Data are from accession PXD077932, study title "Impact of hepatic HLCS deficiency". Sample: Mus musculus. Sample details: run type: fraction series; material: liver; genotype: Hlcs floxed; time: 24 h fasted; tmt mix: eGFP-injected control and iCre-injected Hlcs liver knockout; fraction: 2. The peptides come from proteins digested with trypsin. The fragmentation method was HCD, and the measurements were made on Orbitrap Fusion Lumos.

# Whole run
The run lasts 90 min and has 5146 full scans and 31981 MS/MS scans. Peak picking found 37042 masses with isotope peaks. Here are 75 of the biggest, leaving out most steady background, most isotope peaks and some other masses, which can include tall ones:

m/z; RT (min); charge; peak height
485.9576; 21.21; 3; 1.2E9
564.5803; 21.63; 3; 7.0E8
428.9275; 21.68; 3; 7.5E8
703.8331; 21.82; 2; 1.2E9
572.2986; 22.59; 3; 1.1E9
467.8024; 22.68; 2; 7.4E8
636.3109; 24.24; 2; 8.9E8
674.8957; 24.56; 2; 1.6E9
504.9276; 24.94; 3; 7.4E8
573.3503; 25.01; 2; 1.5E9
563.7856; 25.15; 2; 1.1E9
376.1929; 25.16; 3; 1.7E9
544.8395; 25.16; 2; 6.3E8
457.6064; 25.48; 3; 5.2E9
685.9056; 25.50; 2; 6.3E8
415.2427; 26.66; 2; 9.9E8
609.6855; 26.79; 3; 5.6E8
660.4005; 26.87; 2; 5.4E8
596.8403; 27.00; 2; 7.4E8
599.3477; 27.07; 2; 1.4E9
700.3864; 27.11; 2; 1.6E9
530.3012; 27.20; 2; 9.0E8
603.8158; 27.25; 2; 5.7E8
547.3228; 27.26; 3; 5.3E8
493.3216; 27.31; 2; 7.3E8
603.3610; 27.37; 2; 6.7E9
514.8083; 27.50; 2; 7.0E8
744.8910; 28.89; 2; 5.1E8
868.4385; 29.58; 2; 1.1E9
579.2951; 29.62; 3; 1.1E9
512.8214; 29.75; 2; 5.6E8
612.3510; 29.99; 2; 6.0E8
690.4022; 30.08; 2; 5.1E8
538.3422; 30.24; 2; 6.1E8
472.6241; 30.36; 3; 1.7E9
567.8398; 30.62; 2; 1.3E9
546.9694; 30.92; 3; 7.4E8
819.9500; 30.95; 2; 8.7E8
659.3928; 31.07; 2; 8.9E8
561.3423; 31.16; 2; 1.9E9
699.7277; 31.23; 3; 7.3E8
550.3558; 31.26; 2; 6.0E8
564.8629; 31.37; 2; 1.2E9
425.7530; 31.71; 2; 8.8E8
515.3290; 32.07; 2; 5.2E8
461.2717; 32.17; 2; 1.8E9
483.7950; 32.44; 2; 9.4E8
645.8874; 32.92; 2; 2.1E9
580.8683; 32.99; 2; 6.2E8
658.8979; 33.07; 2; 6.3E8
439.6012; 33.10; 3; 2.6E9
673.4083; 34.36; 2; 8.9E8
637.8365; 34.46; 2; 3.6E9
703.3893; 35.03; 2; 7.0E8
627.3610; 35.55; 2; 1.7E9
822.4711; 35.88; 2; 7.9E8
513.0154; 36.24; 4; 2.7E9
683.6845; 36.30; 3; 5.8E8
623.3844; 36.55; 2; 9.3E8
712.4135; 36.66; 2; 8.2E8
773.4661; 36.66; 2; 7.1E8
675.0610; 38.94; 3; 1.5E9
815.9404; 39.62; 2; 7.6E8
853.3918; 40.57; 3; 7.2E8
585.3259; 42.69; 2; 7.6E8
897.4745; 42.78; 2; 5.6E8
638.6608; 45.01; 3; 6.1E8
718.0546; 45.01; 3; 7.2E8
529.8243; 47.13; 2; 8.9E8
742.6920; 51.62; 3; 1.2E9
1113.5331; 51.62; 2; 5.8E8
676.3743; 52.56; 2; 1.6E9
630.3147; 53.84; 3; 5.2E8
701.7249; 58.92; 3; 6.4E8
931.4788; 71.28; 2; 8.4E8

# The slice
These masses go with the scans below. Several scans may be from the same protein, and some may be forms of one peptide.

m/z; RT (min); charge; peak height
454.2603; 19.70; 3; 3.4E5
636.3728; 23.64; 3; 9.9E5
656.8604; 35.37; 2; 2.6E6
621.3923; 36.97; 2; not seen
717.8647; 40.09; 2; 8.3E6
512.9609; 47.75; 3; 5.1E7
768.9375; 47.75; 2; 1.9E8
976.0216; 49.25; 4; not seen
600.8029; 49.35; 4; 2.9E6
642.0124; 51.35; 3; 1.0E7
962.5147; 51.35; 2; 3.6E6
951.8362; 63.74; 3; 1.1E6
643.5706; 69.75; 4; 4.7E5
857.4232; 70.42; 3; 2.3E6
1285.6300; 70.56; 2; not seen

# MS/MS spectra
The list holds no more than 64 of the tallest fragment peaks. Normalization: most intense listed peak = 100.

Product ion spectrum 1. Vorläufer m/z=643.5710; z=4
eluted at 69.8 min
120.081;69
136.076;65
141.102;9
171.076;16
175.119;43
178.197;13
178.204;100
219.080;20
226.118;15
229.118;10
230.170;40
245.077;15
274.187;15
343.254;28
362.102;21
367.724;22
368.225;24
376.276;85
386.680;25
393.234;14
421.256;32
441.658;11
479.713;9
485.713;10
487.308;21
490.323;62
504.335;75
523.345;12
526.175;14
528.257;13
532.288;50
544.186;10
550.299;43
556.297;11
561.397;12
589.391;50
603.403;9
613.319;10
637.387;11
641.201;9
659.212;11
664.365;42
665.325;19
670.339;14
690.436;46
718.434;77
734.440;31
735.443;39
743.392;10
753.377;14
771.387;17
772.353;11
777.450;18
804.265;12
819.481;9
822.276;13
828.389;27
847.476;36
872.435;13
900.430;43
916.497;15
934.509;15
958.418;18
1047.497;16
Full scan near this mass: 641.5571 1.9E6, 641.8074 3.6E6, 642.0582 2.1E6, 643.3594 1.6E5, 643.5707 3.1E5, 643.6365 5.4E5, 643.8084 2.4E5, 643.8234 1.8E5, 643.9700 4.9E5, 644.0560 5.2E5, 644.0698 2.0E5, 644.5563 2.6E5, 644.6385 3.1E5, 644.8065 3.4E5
What each peak is: [(376.276, "y1 +K(+229.16)"), (504.335, "y2 +Q"), (664.365, "y3 +C(+57.02)"), (777.450, "y4 +L"), (393.234, "b1 +(+229.16)-Y"), (556.297, "b2 +Y"), (613.319, "b3 +G"), (670.339, "b4 +G"), (771.387, "b5 +T"), (900.430, "b6 +E"), (1047.497, "b7 +F"), (487.308, "y2-NH3"), (753.377, "b5-H2O"), (743.392, "a5"), (872.435, "a6"), (120.081, "imm(F)"), (136.076, "imm(Y)"), (230.170, "intact tag")]
Best candidate: (+229.16)-YYGGTEFIDELEM(+15.99)LC(+57.02)QK(+229.16) via the M+1 peak (confidence 0.99)
From: Serine hydroxymethyltransferase, cytosolic (Shmt1, P50431)

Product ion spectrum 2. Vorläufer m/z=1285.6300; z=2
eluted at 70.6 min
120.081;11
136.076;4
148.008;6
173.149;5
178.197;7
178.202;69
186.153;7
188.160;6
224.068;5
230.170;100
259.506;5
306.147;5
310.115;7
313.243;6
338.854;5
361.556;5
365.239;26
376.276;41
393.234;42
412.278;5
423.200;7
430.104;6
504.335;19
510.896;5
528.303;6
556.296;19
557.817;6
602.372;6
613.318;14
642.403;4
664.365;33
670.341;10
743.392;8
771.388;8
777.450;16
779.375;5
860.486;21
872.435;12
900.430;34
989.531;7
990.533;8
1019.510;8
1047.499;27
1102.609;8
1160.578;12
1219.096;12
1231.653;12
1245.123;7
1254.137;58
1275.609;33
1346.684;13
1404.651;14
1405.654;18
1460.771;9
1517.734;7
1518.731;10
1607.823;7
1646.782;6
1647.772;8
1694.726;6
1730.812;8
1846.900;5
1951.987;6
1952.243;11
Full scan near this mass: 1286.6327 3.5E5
What each peak is: [(376.276, "y1 +K(+229.16)"), (504.335, "y2 +Q"), (664.365, "y3 +C(+57.02)"), (777.450, "y4 +L"), (393.234, "b1 +(+229.16)-Y"), (556.296, "b2 +Y"), (613.318, "b3 +G"), (670.341, "b4 +G"), (771.388, "b5 +T"), (900.430, "b6 +E"), (1047.499, "b7 +F"), (1160.578, "b8 +I"), (1275.609, "b9 +D"), (1404.651, "b10 +E"), (1517.734, "b11 +L"), (1646.782, "b12 +E"), (860.486, "y5-CH4SO"), (989.531, "y6-CH4SO"), (1102.609, "y7-CH4SO"), (1231.653, "y8-CH4SO"), (1346.684, "y9-CH4SO"), (365.239, "a1"), (528.303, "a2"), (743.392, "a5"), (872.435, "a6"), (1019.510, "a7"), (120.081, "imm(F)"), (136.076, "imm(Y)"), (230.170, "intact tag"), (990.533, "y6-CH4SO 13C"), (1405.654, "b10 13C"), (1518.731, "b11 13C"), (1647.772, "b12 13C")]
Best candidate: (+229.16)-YYGGTEFIDELEM(+15.99)LC(+57.02)QK(+229.16) (confidence 0.99)
From: Serine hydroxymethyltransferase, cytosolic (Shmt1, P50431)

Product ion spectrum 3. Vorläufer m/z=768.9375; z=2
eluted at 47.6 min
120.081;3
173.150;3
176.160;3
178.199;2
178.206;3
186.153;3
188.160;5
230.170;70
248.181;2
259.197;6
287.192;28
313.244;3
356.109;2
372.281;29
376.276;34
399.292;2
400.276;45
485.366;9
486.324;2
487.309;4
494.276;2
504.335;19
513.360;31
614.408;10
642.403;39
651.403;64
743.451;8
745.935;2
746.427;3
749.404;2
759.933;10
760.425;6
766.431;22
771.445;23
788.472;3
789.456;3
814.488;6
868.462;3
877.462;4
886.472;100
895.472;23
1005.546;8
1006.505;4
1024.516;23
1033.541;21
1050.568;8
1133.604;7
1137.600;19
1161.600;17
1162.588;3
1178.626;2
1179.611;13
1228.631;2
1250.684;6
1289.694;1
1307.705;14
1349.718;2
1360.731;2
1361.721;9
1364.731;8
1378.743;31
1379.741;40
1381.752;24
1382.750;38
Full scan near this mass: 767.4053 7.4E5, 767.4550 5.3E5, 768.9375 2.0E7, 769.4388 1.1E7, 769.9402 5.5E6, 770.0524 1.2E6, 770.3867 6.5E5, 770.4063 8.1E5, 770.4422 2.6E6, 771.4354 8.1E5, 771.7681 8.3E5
What each peak is: [(376.276, "y1 +K(+229.16)"), (504.335, "y2 +Q"), (651.403, "y3 +F"), (766.431, "y4 +D"), (895.472, "y5 +E"), (1024.516, "y6 +E"), (1137.600, "y7 +L"), (1250.684, "y8 +L"), (287.192, "b1 +(+229.16)-G"), (400.276, "b2 +L"), (513.360, "b3 +L"), (642.403, "b4 +E"), (771.445, "b5 +E"), (886.472, "b6 +D"), (1033.541, "b7 +F"), (1161.600, "b8 +Q"), (486.324, "y2-H2O"), (487.309, "y2-NH3"), (749.404, "y4-NH3"), (877.462, "y5-H2O"), (1006.505, "y6-H2O"), (868.462, "b6-H2O"), (259.197, "a1"), (372.281, "a2"), (485.366, "a3"), (614.408, "a4"), (743.451, "a5"), (1005.546, "a7"), (1133.604, "a8"), (759.933, "precursor-H2O^2"), (760.425, "precursor-NH3^2"), (120.081, "imm(F)"), (230.170, "intact tag")]
Best candidate: (+229.16)-GLLEEDFQK(+229.16) (confidence 0.99)
From: Serine hydroxymethyltransferase, cytosolic (Shmt1, P50431)

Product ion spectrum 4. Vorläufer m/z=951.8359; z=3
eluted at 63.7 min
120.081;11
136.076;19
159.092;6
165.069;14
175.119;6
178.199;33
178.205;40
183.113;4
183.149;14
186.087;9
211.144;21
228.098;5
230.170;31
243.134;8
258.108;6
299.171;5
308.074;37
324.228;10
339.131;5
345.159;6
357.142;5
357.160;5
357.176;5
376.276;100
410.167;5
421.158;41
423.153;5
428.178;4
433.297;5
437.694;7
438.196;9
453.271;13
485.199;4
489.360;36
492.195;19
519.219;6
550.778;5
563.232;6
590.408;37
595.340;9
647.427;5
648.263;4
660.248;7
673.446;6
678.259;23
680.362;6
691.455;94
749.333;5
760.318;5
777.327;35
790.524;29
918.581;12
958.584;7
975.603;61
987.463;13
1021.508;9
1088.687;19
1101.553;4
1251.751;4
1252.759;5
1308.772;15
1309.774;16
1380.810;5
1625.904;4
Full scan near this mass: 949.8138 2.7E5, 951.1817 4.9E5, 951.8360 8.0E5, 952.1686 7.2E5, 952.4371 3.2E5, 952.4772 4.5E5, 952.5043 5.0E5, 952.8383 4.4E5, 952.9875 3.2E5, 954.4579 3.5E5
What each peak is: [(376.276, "y1 +K(+229.16)"), (489.360, "y2 +I"), (590.408, "y3 +T"), (691.455, "y4 +T"), (790.524, "y5 +V"), (918.581, "y6 +Q"), (975.603, "y7 +G"), (1088.687, "y8 +L"), (1251.751, "y9 +Y"), (1308.772, "y10 +G"), (308.074, "b2 +M(+15.99)C(+57.02)"), (421.158, "b3 +L"), (492.195, "b4 +A"), (563.232, "b5 +A"), (678.259, "b6 +D"), (777.327, "b7 +V"), (987.463, "b9 +PL"), (673.446, "y4-H2O"), (958.584, "y7-NH3"), (357.160, "b3-CH4SO"), (660.248, "b6-H2O"), (749.333, "a7"), (183.149, "PL-CO internal"), (186.087, "GQ internal"), (211.144, "PL internal"), (243.134, "IE internal"), (258.108, "AAD internal"), (299.171, "LGQ internal"), (324.228, "PLI internal"), (345.159, "C(+57.02)LA internal"), (357.176, "AADV internal"), (453.271, "PLIE internal"), (136.076, "imm(Y)"), (230.170, "intact tag"), (1252.759, "y9 13C"), (1309.774, "y10 13C")]
Best candidate: M(+15.99)C(+57.02)LAADVPLIESGTAGYLGQVTTIK(+229.16) (confidence 0.99)
From: SUMO-activating enzyme subunit 2 (Uba2, Q9Z1F9)

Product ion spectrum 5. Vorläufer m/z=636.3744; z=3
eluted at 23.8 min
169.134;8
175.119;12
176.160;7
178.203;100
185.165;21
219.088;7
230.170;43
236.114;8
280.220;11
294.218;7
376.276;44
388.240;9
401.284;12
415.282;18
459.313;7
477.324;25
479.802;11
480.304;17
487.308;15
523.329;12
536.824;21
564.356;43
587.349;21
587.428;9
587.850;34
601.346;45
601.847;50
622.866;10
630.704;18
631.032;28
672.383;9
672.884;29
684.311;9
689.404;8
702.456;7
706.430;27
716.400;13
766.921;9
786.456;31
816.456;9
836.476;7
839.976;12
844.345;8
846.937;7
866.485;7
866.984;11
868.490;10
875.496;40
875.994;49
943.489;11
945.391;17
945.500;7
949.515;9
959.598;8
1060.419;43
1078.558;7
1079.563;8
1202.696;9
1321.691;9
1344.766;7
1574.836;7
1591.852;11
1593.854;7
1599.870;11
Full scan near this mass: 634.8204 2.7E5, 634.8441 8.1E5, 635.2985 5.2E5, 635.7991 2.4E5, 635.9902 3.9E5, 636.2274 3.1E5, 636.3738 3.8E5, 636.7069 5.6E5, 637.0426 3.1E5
What each peak is: [(376.276, "y1 +K(+229.16)"), (477.324, "y2 +T"), (564.356, "y3 +S"), (706.430, "y5 +AA"), (949.515, "y7 +NE"), (1078.558, "y8 +E"), (587.428, "b1 +(+229.16)-K(+229.16)"), (294.218, "b1^2"), (415.282, "b3^2 +LE"), (479.802, "b4^2 +E"), (536.824, "b5^2 +N"), (601.346, "b6^2 +E"), (672.383, "b8^2 +AA"), (459.313, "y2-H2O"), (689.404, "y5-NH3"), (630.704, "precursor-NH3^3"), (230.170, "intact tag"), (601.847, "b6^2 13C"), (1079.563, "y8 13C")]
Best candidate: (+229.16)-K(+229.16)LEENEAASTK(+229.16) (confidence 0.99)
From: SUMO-activating enzyme subunit 2 (Uba2, Q9Z1F9)

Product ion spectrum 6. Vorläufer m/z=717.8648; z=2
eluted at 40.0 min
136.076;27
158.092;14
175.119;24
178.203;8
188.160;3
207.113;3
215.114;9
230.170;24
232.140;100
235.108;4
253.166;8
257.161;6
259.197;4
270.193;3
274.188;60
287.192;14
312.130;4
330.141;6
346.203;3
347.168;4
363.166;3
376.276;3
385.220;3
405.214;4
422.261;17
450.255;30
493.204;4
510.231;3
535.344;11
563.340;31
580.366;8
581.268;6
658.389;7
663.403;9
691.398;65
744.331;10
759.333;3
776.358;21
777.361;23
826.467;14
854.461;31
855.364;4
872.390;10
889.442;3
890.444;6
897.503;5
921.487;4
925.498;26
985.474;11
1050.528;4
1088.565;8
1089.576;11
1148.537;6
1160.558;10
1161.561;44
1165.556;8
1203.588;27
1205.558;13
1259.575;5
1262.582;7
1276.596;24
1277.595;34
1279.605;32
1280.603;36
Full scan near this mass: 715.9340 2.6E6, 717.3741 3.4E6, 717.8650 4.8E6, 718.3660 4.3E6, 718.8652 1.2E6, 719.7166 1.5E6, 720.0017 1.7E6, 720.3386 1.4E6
What each peak is: [(175.119, "y1 +R"), (232.140, "y2 +G"), (347.168, "y3 +D"), (510.231, "y4 +Y"), (581.268, "y5 +A"), (744.331, "y6 +Y"), (872.390, "y7 +Q"), (985.474, "y8 +L"), (1148.537, "y9 +Y"), (287.192, "b1 +(+229.16)-G"), (450.255, "b2 +Y"), (563.340, "b3 +L"), (691.398, "b4 +Q"), (854.461, "b5 +Y"), (925.498, "b6 +A"), (1088.565, "b7 +Y"), (1203.588, "b8 +D"), (158.092, "y1-NH3"), (215.114, "y2-NH3"), (330.141, "y3-NH3"), (493.204, "y4-NH3"), (855.364, "y7-NH3"), (259.197, "a1"), (422.261, "a2"), (535.344, "a3"), (663.403, "a4"), (826.467, "a5"), (897.503, "a6"), (207.113, "YA-CO internal"), (235.108, "YA internal"), (363.166, "QYA internal"), (405.214, "YLQ internal"), (136.076, "imm(Y)"), (230.170, "intact tag")]
Best candidate: (+229.16)-GYLQYAYDGR (confidence 0.99)
From: H-2 class I histocompatibility antigen, Q10 alpha chain (H2-Q10, P01898)

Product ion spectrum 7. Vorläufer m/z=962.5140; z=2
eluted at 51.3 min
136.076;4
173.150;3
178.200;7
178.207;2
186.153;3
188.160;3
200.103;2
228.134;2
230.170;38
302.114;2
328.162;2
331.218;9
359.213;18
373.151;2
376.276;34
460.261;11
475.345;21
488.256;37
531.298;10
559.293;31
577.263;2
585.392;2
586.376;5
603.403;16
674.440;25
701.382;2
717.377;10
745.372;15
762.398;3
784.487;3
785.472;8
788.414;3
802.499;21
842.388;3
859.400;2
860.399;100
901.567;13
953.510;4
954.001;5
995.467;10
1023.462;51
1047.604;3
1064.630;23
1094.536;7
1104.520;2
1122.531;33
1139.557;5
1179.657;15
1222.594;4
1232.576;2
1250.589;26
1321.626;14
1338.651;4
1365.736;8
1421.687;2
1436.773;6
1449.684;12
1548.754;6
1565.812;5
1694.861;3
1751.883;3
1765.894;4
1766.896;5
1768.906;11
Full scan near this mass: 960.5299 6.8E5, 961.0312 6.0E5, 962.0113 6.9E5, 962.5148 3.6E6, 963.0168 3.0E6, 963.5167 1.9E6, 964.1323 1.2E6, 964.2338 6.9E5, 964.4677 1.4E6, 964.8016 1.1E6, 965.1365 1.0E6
What each peak is: [(376.276, "y1 +K(+229.16)"), (475.345, "y2 +V"), (603.403, "y3 +Q"), (674.440, "y4 +A"), (802.499, "y5 +Q"), (901.567, "y6 +V"), (1064.630, "y7 +Y"), (1179.657, "y8 +D"), (1365.736, "y9 +W"), (1436.773, "y10 +A"), (1565.812, "y11 +E"), (359.213, "b1 +(+229.16)-E"), (488.256, "b2 +E"), (559.293, "b3 +A"), (745.372, "b4 +W"), (860.399, "b5 +D"), (1023.462, "b6 +Y"), (1122.531, "b7 +V"), (1250.589, "b8 +Q"), (1321.626, "b9 +A"), (1449.684, "b10 +Q"), (1548.754, "b11 +V"), (585.392, "y3-H2O"), (586.376, "y3-NH3"), (785.472, "y5-NH3"), (1047.604, "y7-NH3"), (842.388, "b5-H2O"), (1104.520, "b7-H2O"), (1232.576, "b8-H2O"), (331.218, "a1"), (460.261, "a2"), (531.298, "a3"), (717.377, "a4"), (995.467, "a6"), (1094.536, "a7"), (1222.594, "a8"), (1421.687, "a10"), (953.510, "precursor-H2O^2"), (954.001, "precursor-NH3^2"), (200.103, "QA internal"), (228.134, "VQ internal"), (302.114, "WD internal"), (328.162, "QAQ internal"), (373.151, "AWD internal"), (136.076, "imm(Y)"), (230.170, "intact tag")]
Best candidate: (+229.16)-EEAWDYVQAQVK(+229.16) (confidence 0.99)
From: CD82 antigen (Cd82, P40237)

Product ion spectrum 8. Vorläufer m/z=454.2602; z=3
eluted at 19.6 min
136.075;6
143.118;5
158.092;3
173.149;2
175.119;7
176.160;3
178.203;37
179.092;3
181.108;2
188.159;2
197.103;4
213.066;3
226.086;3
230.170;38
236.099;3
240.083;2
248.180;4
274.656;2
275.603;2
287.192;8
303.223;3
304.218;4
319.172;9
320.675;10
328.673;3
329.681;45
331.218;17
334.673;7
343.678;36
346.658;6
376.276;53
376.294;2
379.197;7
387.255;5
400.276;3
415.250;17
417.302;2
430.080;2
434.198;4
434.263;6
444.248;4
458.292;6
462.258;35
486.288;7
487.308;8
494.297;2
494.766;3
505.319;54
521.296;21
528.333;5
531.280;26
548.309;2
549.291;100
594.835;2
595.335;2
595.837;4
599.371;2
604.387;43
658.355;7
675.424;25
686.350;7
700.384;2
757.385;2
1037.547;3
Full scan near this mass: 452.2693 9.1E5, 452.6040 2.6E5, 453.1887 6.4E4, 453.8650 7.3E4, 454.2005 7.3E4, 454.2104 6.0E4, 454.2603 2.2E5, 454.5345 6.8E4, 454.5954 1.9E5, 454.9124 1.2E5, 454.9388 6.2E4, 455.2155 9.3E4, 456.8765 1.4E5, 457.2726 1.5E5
What each peak is: [(376.276, "y1 +K(+229.16)"), (505.319, "y2 +E"), (604.387, "y3 +V"), (675.424, "y4 +A"), (331.218, "b1 +(+229.16)-T"), (462.258, "b2 +M"), (549.291, "b3 +S"), (686.350, "b4 +H"), (343.678, "b4^2"), (757.385, "b5 +A"), (379.197, "b5^2"), (487.308, "y2-H2O"), (444.248, "b2-H2O"), (531.280, "b3-H2O"), (334.673, "b4-H2O^2"), (303.223, "a1"), (434.263, "a2"), (521.296, "a3"), (658.355, "a4"), (230.170, "intact tag")]
Best candidate: (+229.16)-TMSHAVEK(+229.16) (confidence 0.99)
From: Glutamate--cysteine ligase regulatory subunit (Gclm, O09172)

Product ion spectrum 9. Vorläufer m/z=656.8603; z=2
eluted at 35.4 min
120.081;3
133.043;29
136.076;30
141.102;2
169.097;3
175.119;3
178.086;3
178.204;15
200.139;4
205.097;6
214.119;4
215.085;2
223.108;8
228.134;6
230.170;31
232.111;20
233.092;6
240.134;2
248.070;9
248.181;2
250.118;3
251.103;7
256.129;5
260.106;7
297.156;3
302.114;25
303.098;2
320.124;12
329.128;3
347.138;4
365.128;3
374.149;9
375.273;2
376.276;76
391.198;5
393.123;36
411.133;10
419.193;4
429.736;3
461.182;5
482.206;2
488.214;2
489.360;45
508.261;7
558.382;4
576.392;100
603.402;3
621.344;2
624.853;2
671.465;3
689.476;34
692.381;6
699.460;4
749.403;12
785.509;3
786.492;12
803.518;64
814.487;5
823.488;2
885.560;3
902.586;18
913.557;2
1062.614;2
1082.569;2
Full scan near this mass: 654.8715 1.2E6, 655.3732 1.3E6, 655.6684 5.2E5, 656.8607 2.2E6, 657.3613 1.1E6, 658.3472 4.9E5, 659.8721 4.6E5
What each peak is: [(376.276, "y1 +K(+229.16)"), (489.360, "y2 +I"), (576.392, "y3 +S"), (689.476, "y4 +L"), (803.518, "y5 +N"), (902.586, "y6 +V"), (1062.614, "y7 +C(+57.02)"), (251.103, "b2 +YS"), (411.133, "b3 +C(+57.02)"), (558.382, "y3-H2O"), (671.465, "y4-H2O"), (785.509, "y5-H2O"), (786.492, "y5-NH3"), (885.560, "y6-NH3"), (233.092, "b2-H2O"), (393.123, "b3-H2O"), (223.108, "a2"), (200.139, "NL-CO internal"), (214.119, "VN internal"), (228.134, "NL internal"), (232.111, "C(+57.02)V-CO internal"), (248.070, "SC(+57.02) internal"), (260.106, "C(+57.02)V internal"), (329.128, "SC(+57.02)V-H2O internal"), (347.138, "SC(+57.02)V internal"), (374.149, "C(+57.02)VN internal"), (461.182, "SC(+57.02)VN internal"), (133.043, "imm(C(cam))"), (136.076, "imm(Y)"), (230.170, "intact tag")]
Best candidate: YSC(+57.02)VNLSIK(+229.16) (confidence 0.99)
From: Gasdermin-D (Gsdmd, Q9D8T2)

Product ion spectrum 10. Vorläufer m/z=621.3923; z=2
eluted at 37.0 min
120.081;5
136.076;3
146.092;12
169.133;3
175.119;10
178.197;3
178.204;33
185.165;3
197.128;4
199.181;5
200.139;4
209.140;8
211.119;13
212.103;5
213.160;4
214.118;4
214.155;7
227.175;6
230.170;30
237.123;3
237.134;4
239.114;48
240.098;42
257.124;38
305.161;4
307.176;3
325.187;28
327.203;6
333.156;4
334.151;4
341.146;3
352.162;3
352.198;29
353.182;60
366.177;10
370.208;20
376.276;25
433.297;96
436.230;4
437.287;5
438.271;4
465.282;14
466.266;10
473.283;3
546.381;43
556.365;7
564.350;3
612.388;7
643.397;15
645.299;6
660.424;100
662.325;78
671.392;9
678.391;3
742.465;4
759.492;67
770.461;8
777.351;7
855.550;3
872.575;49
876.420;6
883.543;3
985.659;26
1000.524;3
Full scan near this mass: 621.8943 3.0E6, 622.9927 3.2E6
What each peak is: [(376.276, "y1 +K(+229.16)"), (433.297, "y2 +G"), (546.381, "y3 +I"), (660.424, "y4 +N"), (759.492, "y5 +V"), (872.575, "y6 +L"), (985.659, "y7 +I"), (257.124, "b2 +QQ"), (370.208, "b3 +I"), (643.397, "y4-NH3"), (742.465, "y5-NH3"), (855.550, "y6-NH3"), (239.114, "b2-H2O"), (240.098, "b2-NH3"), (352.198, "b3-H2O"), (353.182, "b3-NH3"), (465.282, "b4-H2O"), (466.266, "b4-NH3"), (564.350, "b5-H2O"), (678.391, "b6-H2O"), (612.388, "precursor-H2O^2"), (185.165, "LV-CO internal"), (199.181, "IL-CO internal"), (213.160, "LV internal"), (214.118, "VN internal"), (227.175, "IL internal"), (327.203, "LVN internal"), (230.170, "intact tag")]
Best candidate: QQILVNIGK(+229.16) (confidence 0.99)
From: Gasdermin-D (Gsdmd, Q9D8T2)

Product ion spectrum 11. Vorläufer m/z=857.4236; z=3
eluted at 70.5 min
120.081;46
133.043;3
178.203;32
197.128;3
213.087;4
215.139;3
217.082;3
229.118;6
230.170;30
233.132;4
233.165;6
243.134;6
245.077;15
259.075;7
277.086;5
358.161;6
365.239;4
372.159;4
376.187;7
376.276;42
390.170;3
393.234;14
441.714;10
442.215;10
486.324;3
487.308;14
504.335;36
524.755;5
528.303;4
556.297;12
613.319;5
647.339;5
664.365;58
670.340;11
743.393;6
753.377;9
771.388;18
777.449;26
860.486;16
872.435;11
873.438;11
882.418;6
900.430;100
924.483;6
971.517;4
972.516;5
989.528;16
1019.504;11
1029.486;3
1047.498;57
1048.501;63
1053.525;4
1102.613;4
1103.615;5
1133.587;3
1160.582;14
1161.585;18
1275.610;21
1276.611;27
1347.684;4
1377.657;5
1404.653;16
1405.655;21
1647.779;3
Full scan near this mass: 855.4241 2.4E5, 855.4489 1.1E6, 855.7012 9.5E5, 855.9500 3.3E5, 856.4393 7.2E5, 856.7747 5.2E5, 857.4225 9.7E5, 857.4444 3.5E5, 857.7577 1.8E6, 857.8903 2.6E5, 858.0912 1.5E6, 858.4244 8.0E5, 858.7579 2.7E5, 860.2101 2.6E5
The same neutral mass as scan 2, at another charge and at about the same time. The peaks in common include scan 2's b7, b8, b9, b10, y1, y2, y3 and y4.
What each peak is: [(376.276, "y1 +K(+229.16)"), (504.335, "y2 +Q"), (664.365, "y3 +C(+57.02)"), (777.449, "y4 +L"), (924.483, "y5 +M(+15.99)"), (1053.525, "y6 +E"), (393.234, "b1 +(+229.16)-Y"), (556.297, "b2 +Y"), (613.319, "b3 +G"), (670.340, "b4 +G"), (771.388, "b5 +T"), (900.430, "b6 +E"), (1047.498, "b7 +F"), (1160.582, "b8 +I"), (1275.610, "b9 +D"), (1404.653, "b10 +E"), (486.324, "y2-H2O"), (487.308, "y2-NH3"), (647.339, "y3-NH3"), (860.486, "y5-CH4SO"), (989.528, "y6-CH4SO"), (1102.613, "y7-CH4SO"), (753.377, "b5-H2O"), (882.418, "b6-H2O"), (1029.486, "b7-H2O"), (365.239, "a1"), (528.303, "a2"), (743.393, "a5"), (872.435, "a6"), (1019.504, "a7"), (215.139, "EL-CO internal"), (217.082, "DE-CO internal"), (229.118, "ID internal"), (243.134, "EL internal"), (245.077, "DE internal"), (259.075, "EM(+15.99)-H2O internal"), (277.086, "EM(+15.99) internal"), (358.161, "IDE internal"), (372.159, "LEM(+15.99)-H2O internal"), (376.187, "FID internal"), (390.170, "LEM(+15.99) internal"), (120.081, "imm(F)"), (133.043, "imm(C(cam))"), (230.170, "intact tag"), (873.438, "a6 13C"), (1048.501, "b7 13C"), (1103.615, "y7-CH4SO 13C"), (1161.585, "b8 13C"), (1276.611, "b9 13C"), (1405.655, "b10 13C")]
Best candidate: (+229.16)-YYGGTEFIDELEM(+15.99)LC(+57.02)QK(+229.16) (confidence 0.99)
From: Serine hydroxymethyltransferase, cytosolic (Shmt1, P50431)

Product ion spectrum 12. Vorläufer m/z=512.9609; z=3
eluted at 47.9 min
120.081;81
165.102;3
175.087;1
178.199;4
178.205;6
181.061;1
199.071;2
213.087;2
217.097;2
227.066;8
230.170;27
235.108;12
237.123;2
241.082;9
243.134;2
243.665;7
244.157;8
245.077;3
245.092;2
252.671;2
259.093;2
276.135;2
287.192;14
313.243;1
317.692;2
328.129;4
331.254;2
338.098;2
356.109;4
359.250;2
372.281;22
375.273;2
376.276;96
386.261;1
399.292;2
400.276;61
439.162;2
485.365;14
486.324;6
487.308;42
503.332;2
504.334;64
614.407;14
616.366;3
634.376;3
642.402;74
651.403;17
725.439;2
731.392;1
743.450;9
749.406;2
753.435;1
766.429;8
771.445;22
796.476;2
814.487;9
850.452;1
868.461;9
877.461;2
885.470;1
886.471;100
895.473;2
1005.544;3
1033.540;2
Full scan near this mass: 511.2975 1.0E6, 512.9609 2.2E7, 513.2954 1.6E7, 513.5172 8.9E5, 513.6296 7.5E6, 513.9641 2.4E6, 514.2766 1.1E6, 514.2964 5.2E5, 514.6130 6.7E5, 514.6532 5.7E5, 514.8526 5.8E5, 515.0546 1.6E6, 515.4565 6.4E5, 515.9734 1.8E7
The same neutral mass as scan 3, in a different charge state and at about the same time. Recurring here: that scan's b5, b6, b7, y1, y2, y3, y4 and y5.
What each peak is: [(376.276, "y1 +K(+229.16)"), (504.334, "y2 +Q"), (252.671, "y2^2"), (651.403, "y3 +F"), (766.429, "y4 +D"), (895.473, "y5 +E"), (287.192, "b1 +(+229.16)-G"), (400.276, "b2 +L"), (642.402, "b4 +LE"), (771.445, "b5 +E"), (886.471, "b6 +D"), (1033.540, "b7 +F"), (359.250, "y1-NH3"), (486.324, "y2-H2O"), (487.308, "y2-NH3"), (244.157, "y2-NH3^2"), (634.376, "y3-NH3"), (317.692, "y3-NH3^2"), (749.406, "y4-NH3"), (877.461, "y5-H2O"), (753.435, "b5-H2O"), (868.461, "b6-H2O"), (372.281, "a2"), (485.365, "a3"), (614.407, "a4"), (743.450, "a5"), (1005.544, "a7"), (227.066, "ED-H2O internal"), (241.082, "EE-H2O internal"), (243.134, "LE internal"), (245.077, "ED internal"), (259.093, "EE internal"), (276.135, "FQ internal"), (120.081, "imm(F)"), (230.170, "intact tag")]
Best candidate: (+229.16)-GLLEEDFQK(+229.16) (confidence 0.99)
From: Serine hydroxymethyltransferase, cytosolic (Shmt1, P50431)

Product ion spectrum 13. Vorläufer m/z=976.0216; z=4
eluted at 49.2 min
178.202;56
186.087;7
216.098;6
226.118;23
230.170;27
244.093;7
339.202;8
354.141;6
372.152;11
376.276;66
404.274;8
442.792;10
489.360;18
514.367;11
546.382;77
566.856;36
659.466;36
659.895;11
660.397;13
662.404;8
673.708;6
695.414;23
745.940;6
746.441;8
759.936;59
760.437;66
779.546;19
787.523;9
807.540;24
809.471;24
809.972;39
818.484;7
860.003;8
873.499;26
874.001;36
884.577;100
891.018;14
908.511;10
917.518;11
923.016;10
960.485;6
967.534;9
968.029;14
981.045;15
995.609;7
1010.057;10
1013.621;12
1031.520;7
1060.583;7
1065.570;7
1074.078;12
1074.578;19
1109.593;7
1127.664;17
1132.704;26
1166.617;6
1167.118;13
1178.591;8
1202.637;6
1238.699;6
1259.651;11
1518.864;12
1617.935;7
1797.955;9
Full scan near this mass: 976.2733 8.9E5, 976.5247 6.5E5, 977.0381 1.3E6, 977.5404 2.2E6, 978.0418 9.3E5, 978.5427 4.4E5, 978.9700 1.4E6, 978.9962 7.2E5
What each peak is: [(376.276, "y1 +K(+229.16)"), (489.360, "y2 +L"), (546.382, "y3 +G"), (659.466, "y4 +L"), (787.523, "y5 +Q"), (884.577, "y6 +P"), (442.792, "y6^2"), (1013.621, "y7 +E"), (1127.664, "y8 +N"), (514.367, "b2 +RK(+229.16)"), (807.540, "b5 +PPV"), (404.274, "b5^2"), (1132.704, "b8 +PLD"), (566.856, "b8^2"), (659.895, "b9^2 +W"), (695.414, "b10^2 +A"), (1518.864, "b11 +E"), (759.936, "b11^2"), (1617.935, "b12 +V"), (809.471, "b12^2"), (873.499, "b13^2 +Q"), (981.045, "b15^2 +SQ"), (1074.078, "b17^2 +GE"), (1109.593, "b18^2 +A"), (1166.617, "b19^2 +N"), (1259.651, "b21^2 +AD"), (995.609, "y7-H2O"), (1238.699, "y9-NH3"), (1065.570, "b17-NH3^2"), (779.546, "a5"), (186.087, "QG internal"), (216.098, "QS internal"), (226.118, "PQ internal"), (244.093, "DQ internal"), (339.202, "PQL internal"), (372.152, "DQQ internal"), (230.170, "intact tag"), (660.397, "b9^2 13C"), (760.437, "b11^2 13C"), (809.972, "b12^2 13C"), (874.001, "b13^2 13C"), (1074.578, "b17^2 13C"), (1167.118, "b19^2 13C")]
Best candidate: RK(+229.16)PPVPLDWAEVQSQGEANADQQNEPQLGLK(+229.16) (confidence 0.99)
From: SUMO-activating enzyme subunit 2 (Uba2, Q9Z1F9)

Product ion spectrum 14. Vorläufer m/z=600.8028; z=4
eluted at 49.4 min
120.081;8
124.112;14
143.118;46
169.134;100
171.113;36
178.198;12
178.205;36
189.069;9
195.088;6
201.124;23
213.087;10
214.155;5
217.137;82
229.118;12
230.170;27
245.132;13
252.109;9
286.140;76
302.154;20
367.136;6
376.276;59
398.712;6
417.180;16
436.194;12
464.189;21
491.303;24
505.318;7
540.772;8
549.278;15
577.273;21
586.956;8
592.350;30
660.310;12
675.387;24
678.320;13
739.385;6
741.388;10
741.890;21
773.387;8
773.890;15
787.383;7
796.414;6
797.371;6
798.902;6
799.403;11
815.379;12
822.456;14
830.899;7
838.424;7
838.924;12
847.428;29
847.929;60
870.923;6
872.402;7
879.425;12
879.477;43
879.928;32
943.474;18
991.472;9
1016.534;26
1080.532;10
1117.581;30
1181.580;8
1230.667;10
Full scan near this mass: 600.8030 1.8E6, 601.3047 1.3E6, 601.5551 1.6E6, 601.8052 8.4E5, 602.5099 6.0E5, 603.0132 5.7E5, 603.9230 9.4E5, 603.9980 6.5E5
What each peak is: [(376.276, "y1 +K(+229.16)"), (491.303, "y2 +D"), (592.350, "y3 +T"), (739.385, "y4 +M(+15.99)"), (943.474, "y6 +GF"), (1080.532, "y7 +H"), (540.772, "y7^2"), (1181.580, "y8 +T"), (773.387, "y12^2"), (830.899, "y13^2 +D"), (879.425, "y14^2 +P"), (245.132, "b2 +IM"), (302.154, "b3 +G"), (675.387, "y4-CH4SO"), (822.456, "y5-CH4SO"), (879.477, "y6-CH4SO"), (1016.534, "y7-CH4SO"), (1117.581, "y8-CH4SO"), (1230.667, "y9-CH4SO"), (741.388, "y12-CH4SO^2"), (798.902, "y13-CH4SO^2"), (847.428, "y14-CH4SO^2"), (217.137, "a2"), (252.109, "GGH internal"), (286.140, "GLD internal"), (367.136, "DGGH internal"), (417.180, "MGLD internal"), (464.189, "PDGGH internal"), (577.273, "PDGGHL internal"), (120.081, "imm(F)"), (230.170, "intact tag"), (799.403, "y13-CH4SO^2 13C")]
Best candidate: IMGLDLPDGGHLTHGFM(+15.99)TDK(+229.16) (confidence 0.99)
From: Serine hydroxymethyltransferase, cytosolic (Shmt1, P50431)

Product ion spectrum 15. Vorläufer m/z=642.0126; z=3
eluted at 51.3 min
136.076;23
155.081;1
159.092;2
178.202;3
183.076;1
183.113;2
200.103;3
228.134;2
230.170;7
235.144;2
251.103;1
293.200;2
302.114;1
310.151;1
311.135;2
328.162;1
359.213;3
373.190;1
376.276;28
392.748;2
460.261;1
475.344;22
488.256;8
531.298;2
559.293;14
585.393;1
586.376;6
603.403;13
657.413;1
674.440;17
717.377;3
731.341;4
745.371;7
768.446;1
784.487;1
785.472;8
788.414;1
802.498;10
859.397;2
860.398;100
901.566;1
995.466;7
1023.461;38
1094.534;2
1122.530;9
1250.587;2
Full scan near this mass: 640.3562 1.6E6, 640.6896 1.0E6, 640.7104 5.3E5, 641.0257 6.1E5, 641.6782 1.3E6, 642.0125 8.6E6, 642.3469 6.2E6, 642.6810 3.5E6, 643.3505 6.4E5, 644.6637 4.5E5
The same neutral mass as scan 7, in a different charge state and at about the same time. Recurring here: scan 7's b7, b8, y1, y2, y3, y4, y5 and y6.
What each peak is: [(376.276, "y1 +K(+229.16)"), (475.344, "y2 +V"), (603.403, "y3 +Q"), (674.440, "y4 +A"), (802.498, "y5 +Q"), (901.566, "y6 +V"), (359.213, "b1 +(+229.16)-E"), (488.256, "b2 +E"), (559.293, "b3 +A"), (745.371, "b4 +W"), (860.398, "b5 +D"), (1023.461, "b6 +Y"), (1122.530, "b7 +V"), (1250.587, "b8 +Q"), (585.393, "y3-H2O"), (586.376, "y3-NH3"), (657.413, "y4-NH3"), (785.472, "y5-NH3"), (460.261, "a2"), (531.298, "a3"), (717.377, "a4"), (995.466, "a6"), (1094.534, "a7"), (200.103, "QA internal"), (228.134, "VQ internal"), (302.114, "WD internal"), (328.162, "QAQ internal"), (136.076, "imm(Y)"), (159.092, "imm(W)"), (230.170, "intact tag")]
Best candidate: (+229.16)-EEAWDYVQAQVK(+229.16) (confidence 0.99)
From: CD82 antigen (Cd82, P40237)

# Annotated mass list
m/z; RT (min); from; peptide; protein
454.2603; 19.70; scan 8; (+229.16)-TMSHAVEK(+229.16); Gclm
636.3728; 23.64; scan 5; (+229.16)-K(+229.16)LEENEAASTK(+229.16); Uba2
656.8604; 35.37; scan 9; YSC(+57.02)VNLSIK(+229.16); Gsdmd
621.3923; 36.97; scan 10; QQILVNIGK(+229.16); Gsdmd
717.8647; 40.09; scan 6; (+229.16)-GYLQYAYDGR; H2-Q10
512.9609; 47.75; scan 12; (+229.16)-GLLEEDFQK(+229.16); Shmt1
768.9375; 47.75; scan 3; (+229.16)-GLLEEDFQK(+229.16); Shmt1
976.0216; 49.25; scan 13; RK(+229.16)PPVPLDWAEVQSQGEANADQQNEPQLGLK(+229.16); Uba2
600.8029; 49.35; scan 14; IMGLDLPDGGHLTHGFM(+15.99)TDK(+229.16); Shmt1
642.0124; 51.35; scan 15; (+229.16)-EEAWDYVQAQVK(+229.16); Cd82
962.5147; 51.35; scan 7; (+229.16)-EEAWDYVQAQVK(+229.16); Cd82
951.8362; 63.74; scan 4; M(+15.99)C(+57.02)LAADVPLIESGTAGYLGQVTTIK(+229.16); Uba2
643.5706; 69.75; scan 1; (+229.16)-YYGGTEFIDELEM(+15.99)LC(+57.02)QK(+229.16) via the M+1 peak; Shmt1
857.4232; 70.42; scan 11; (+229.16)-YYGGTEFIDELEM(+15.99)LC(+57.02)QK(+229.16); Shmt1
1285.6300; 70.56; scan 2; (+229.16)-YYGGTEFIDELEM(+15.99)LC(+57.02)QK(+229.16); Shmt1

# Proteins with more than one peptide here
- Scans 1, 2, 3, 11, 12 and 14: 3 peptides of Serine hydroxymethyltransferase, cytosolic (Shmt1, P50431). These scans cover residues 76-92, 132-151 and 406-414 of its 478 residues.
- Scans 4, 5 and 13: 3 peptides of SUMO-activating enzyme subunit 2 (Uba2, Q9Z1F9). These scans cover residues 128-152, 276-306 and 611-621 of its 638 residues.
- Scans 9 and 10: 2 peptides of Gasdermin-D (Gsdmd, Q9D8T2). These scans cover residues 55-63 and 312-320 of its 487 residues.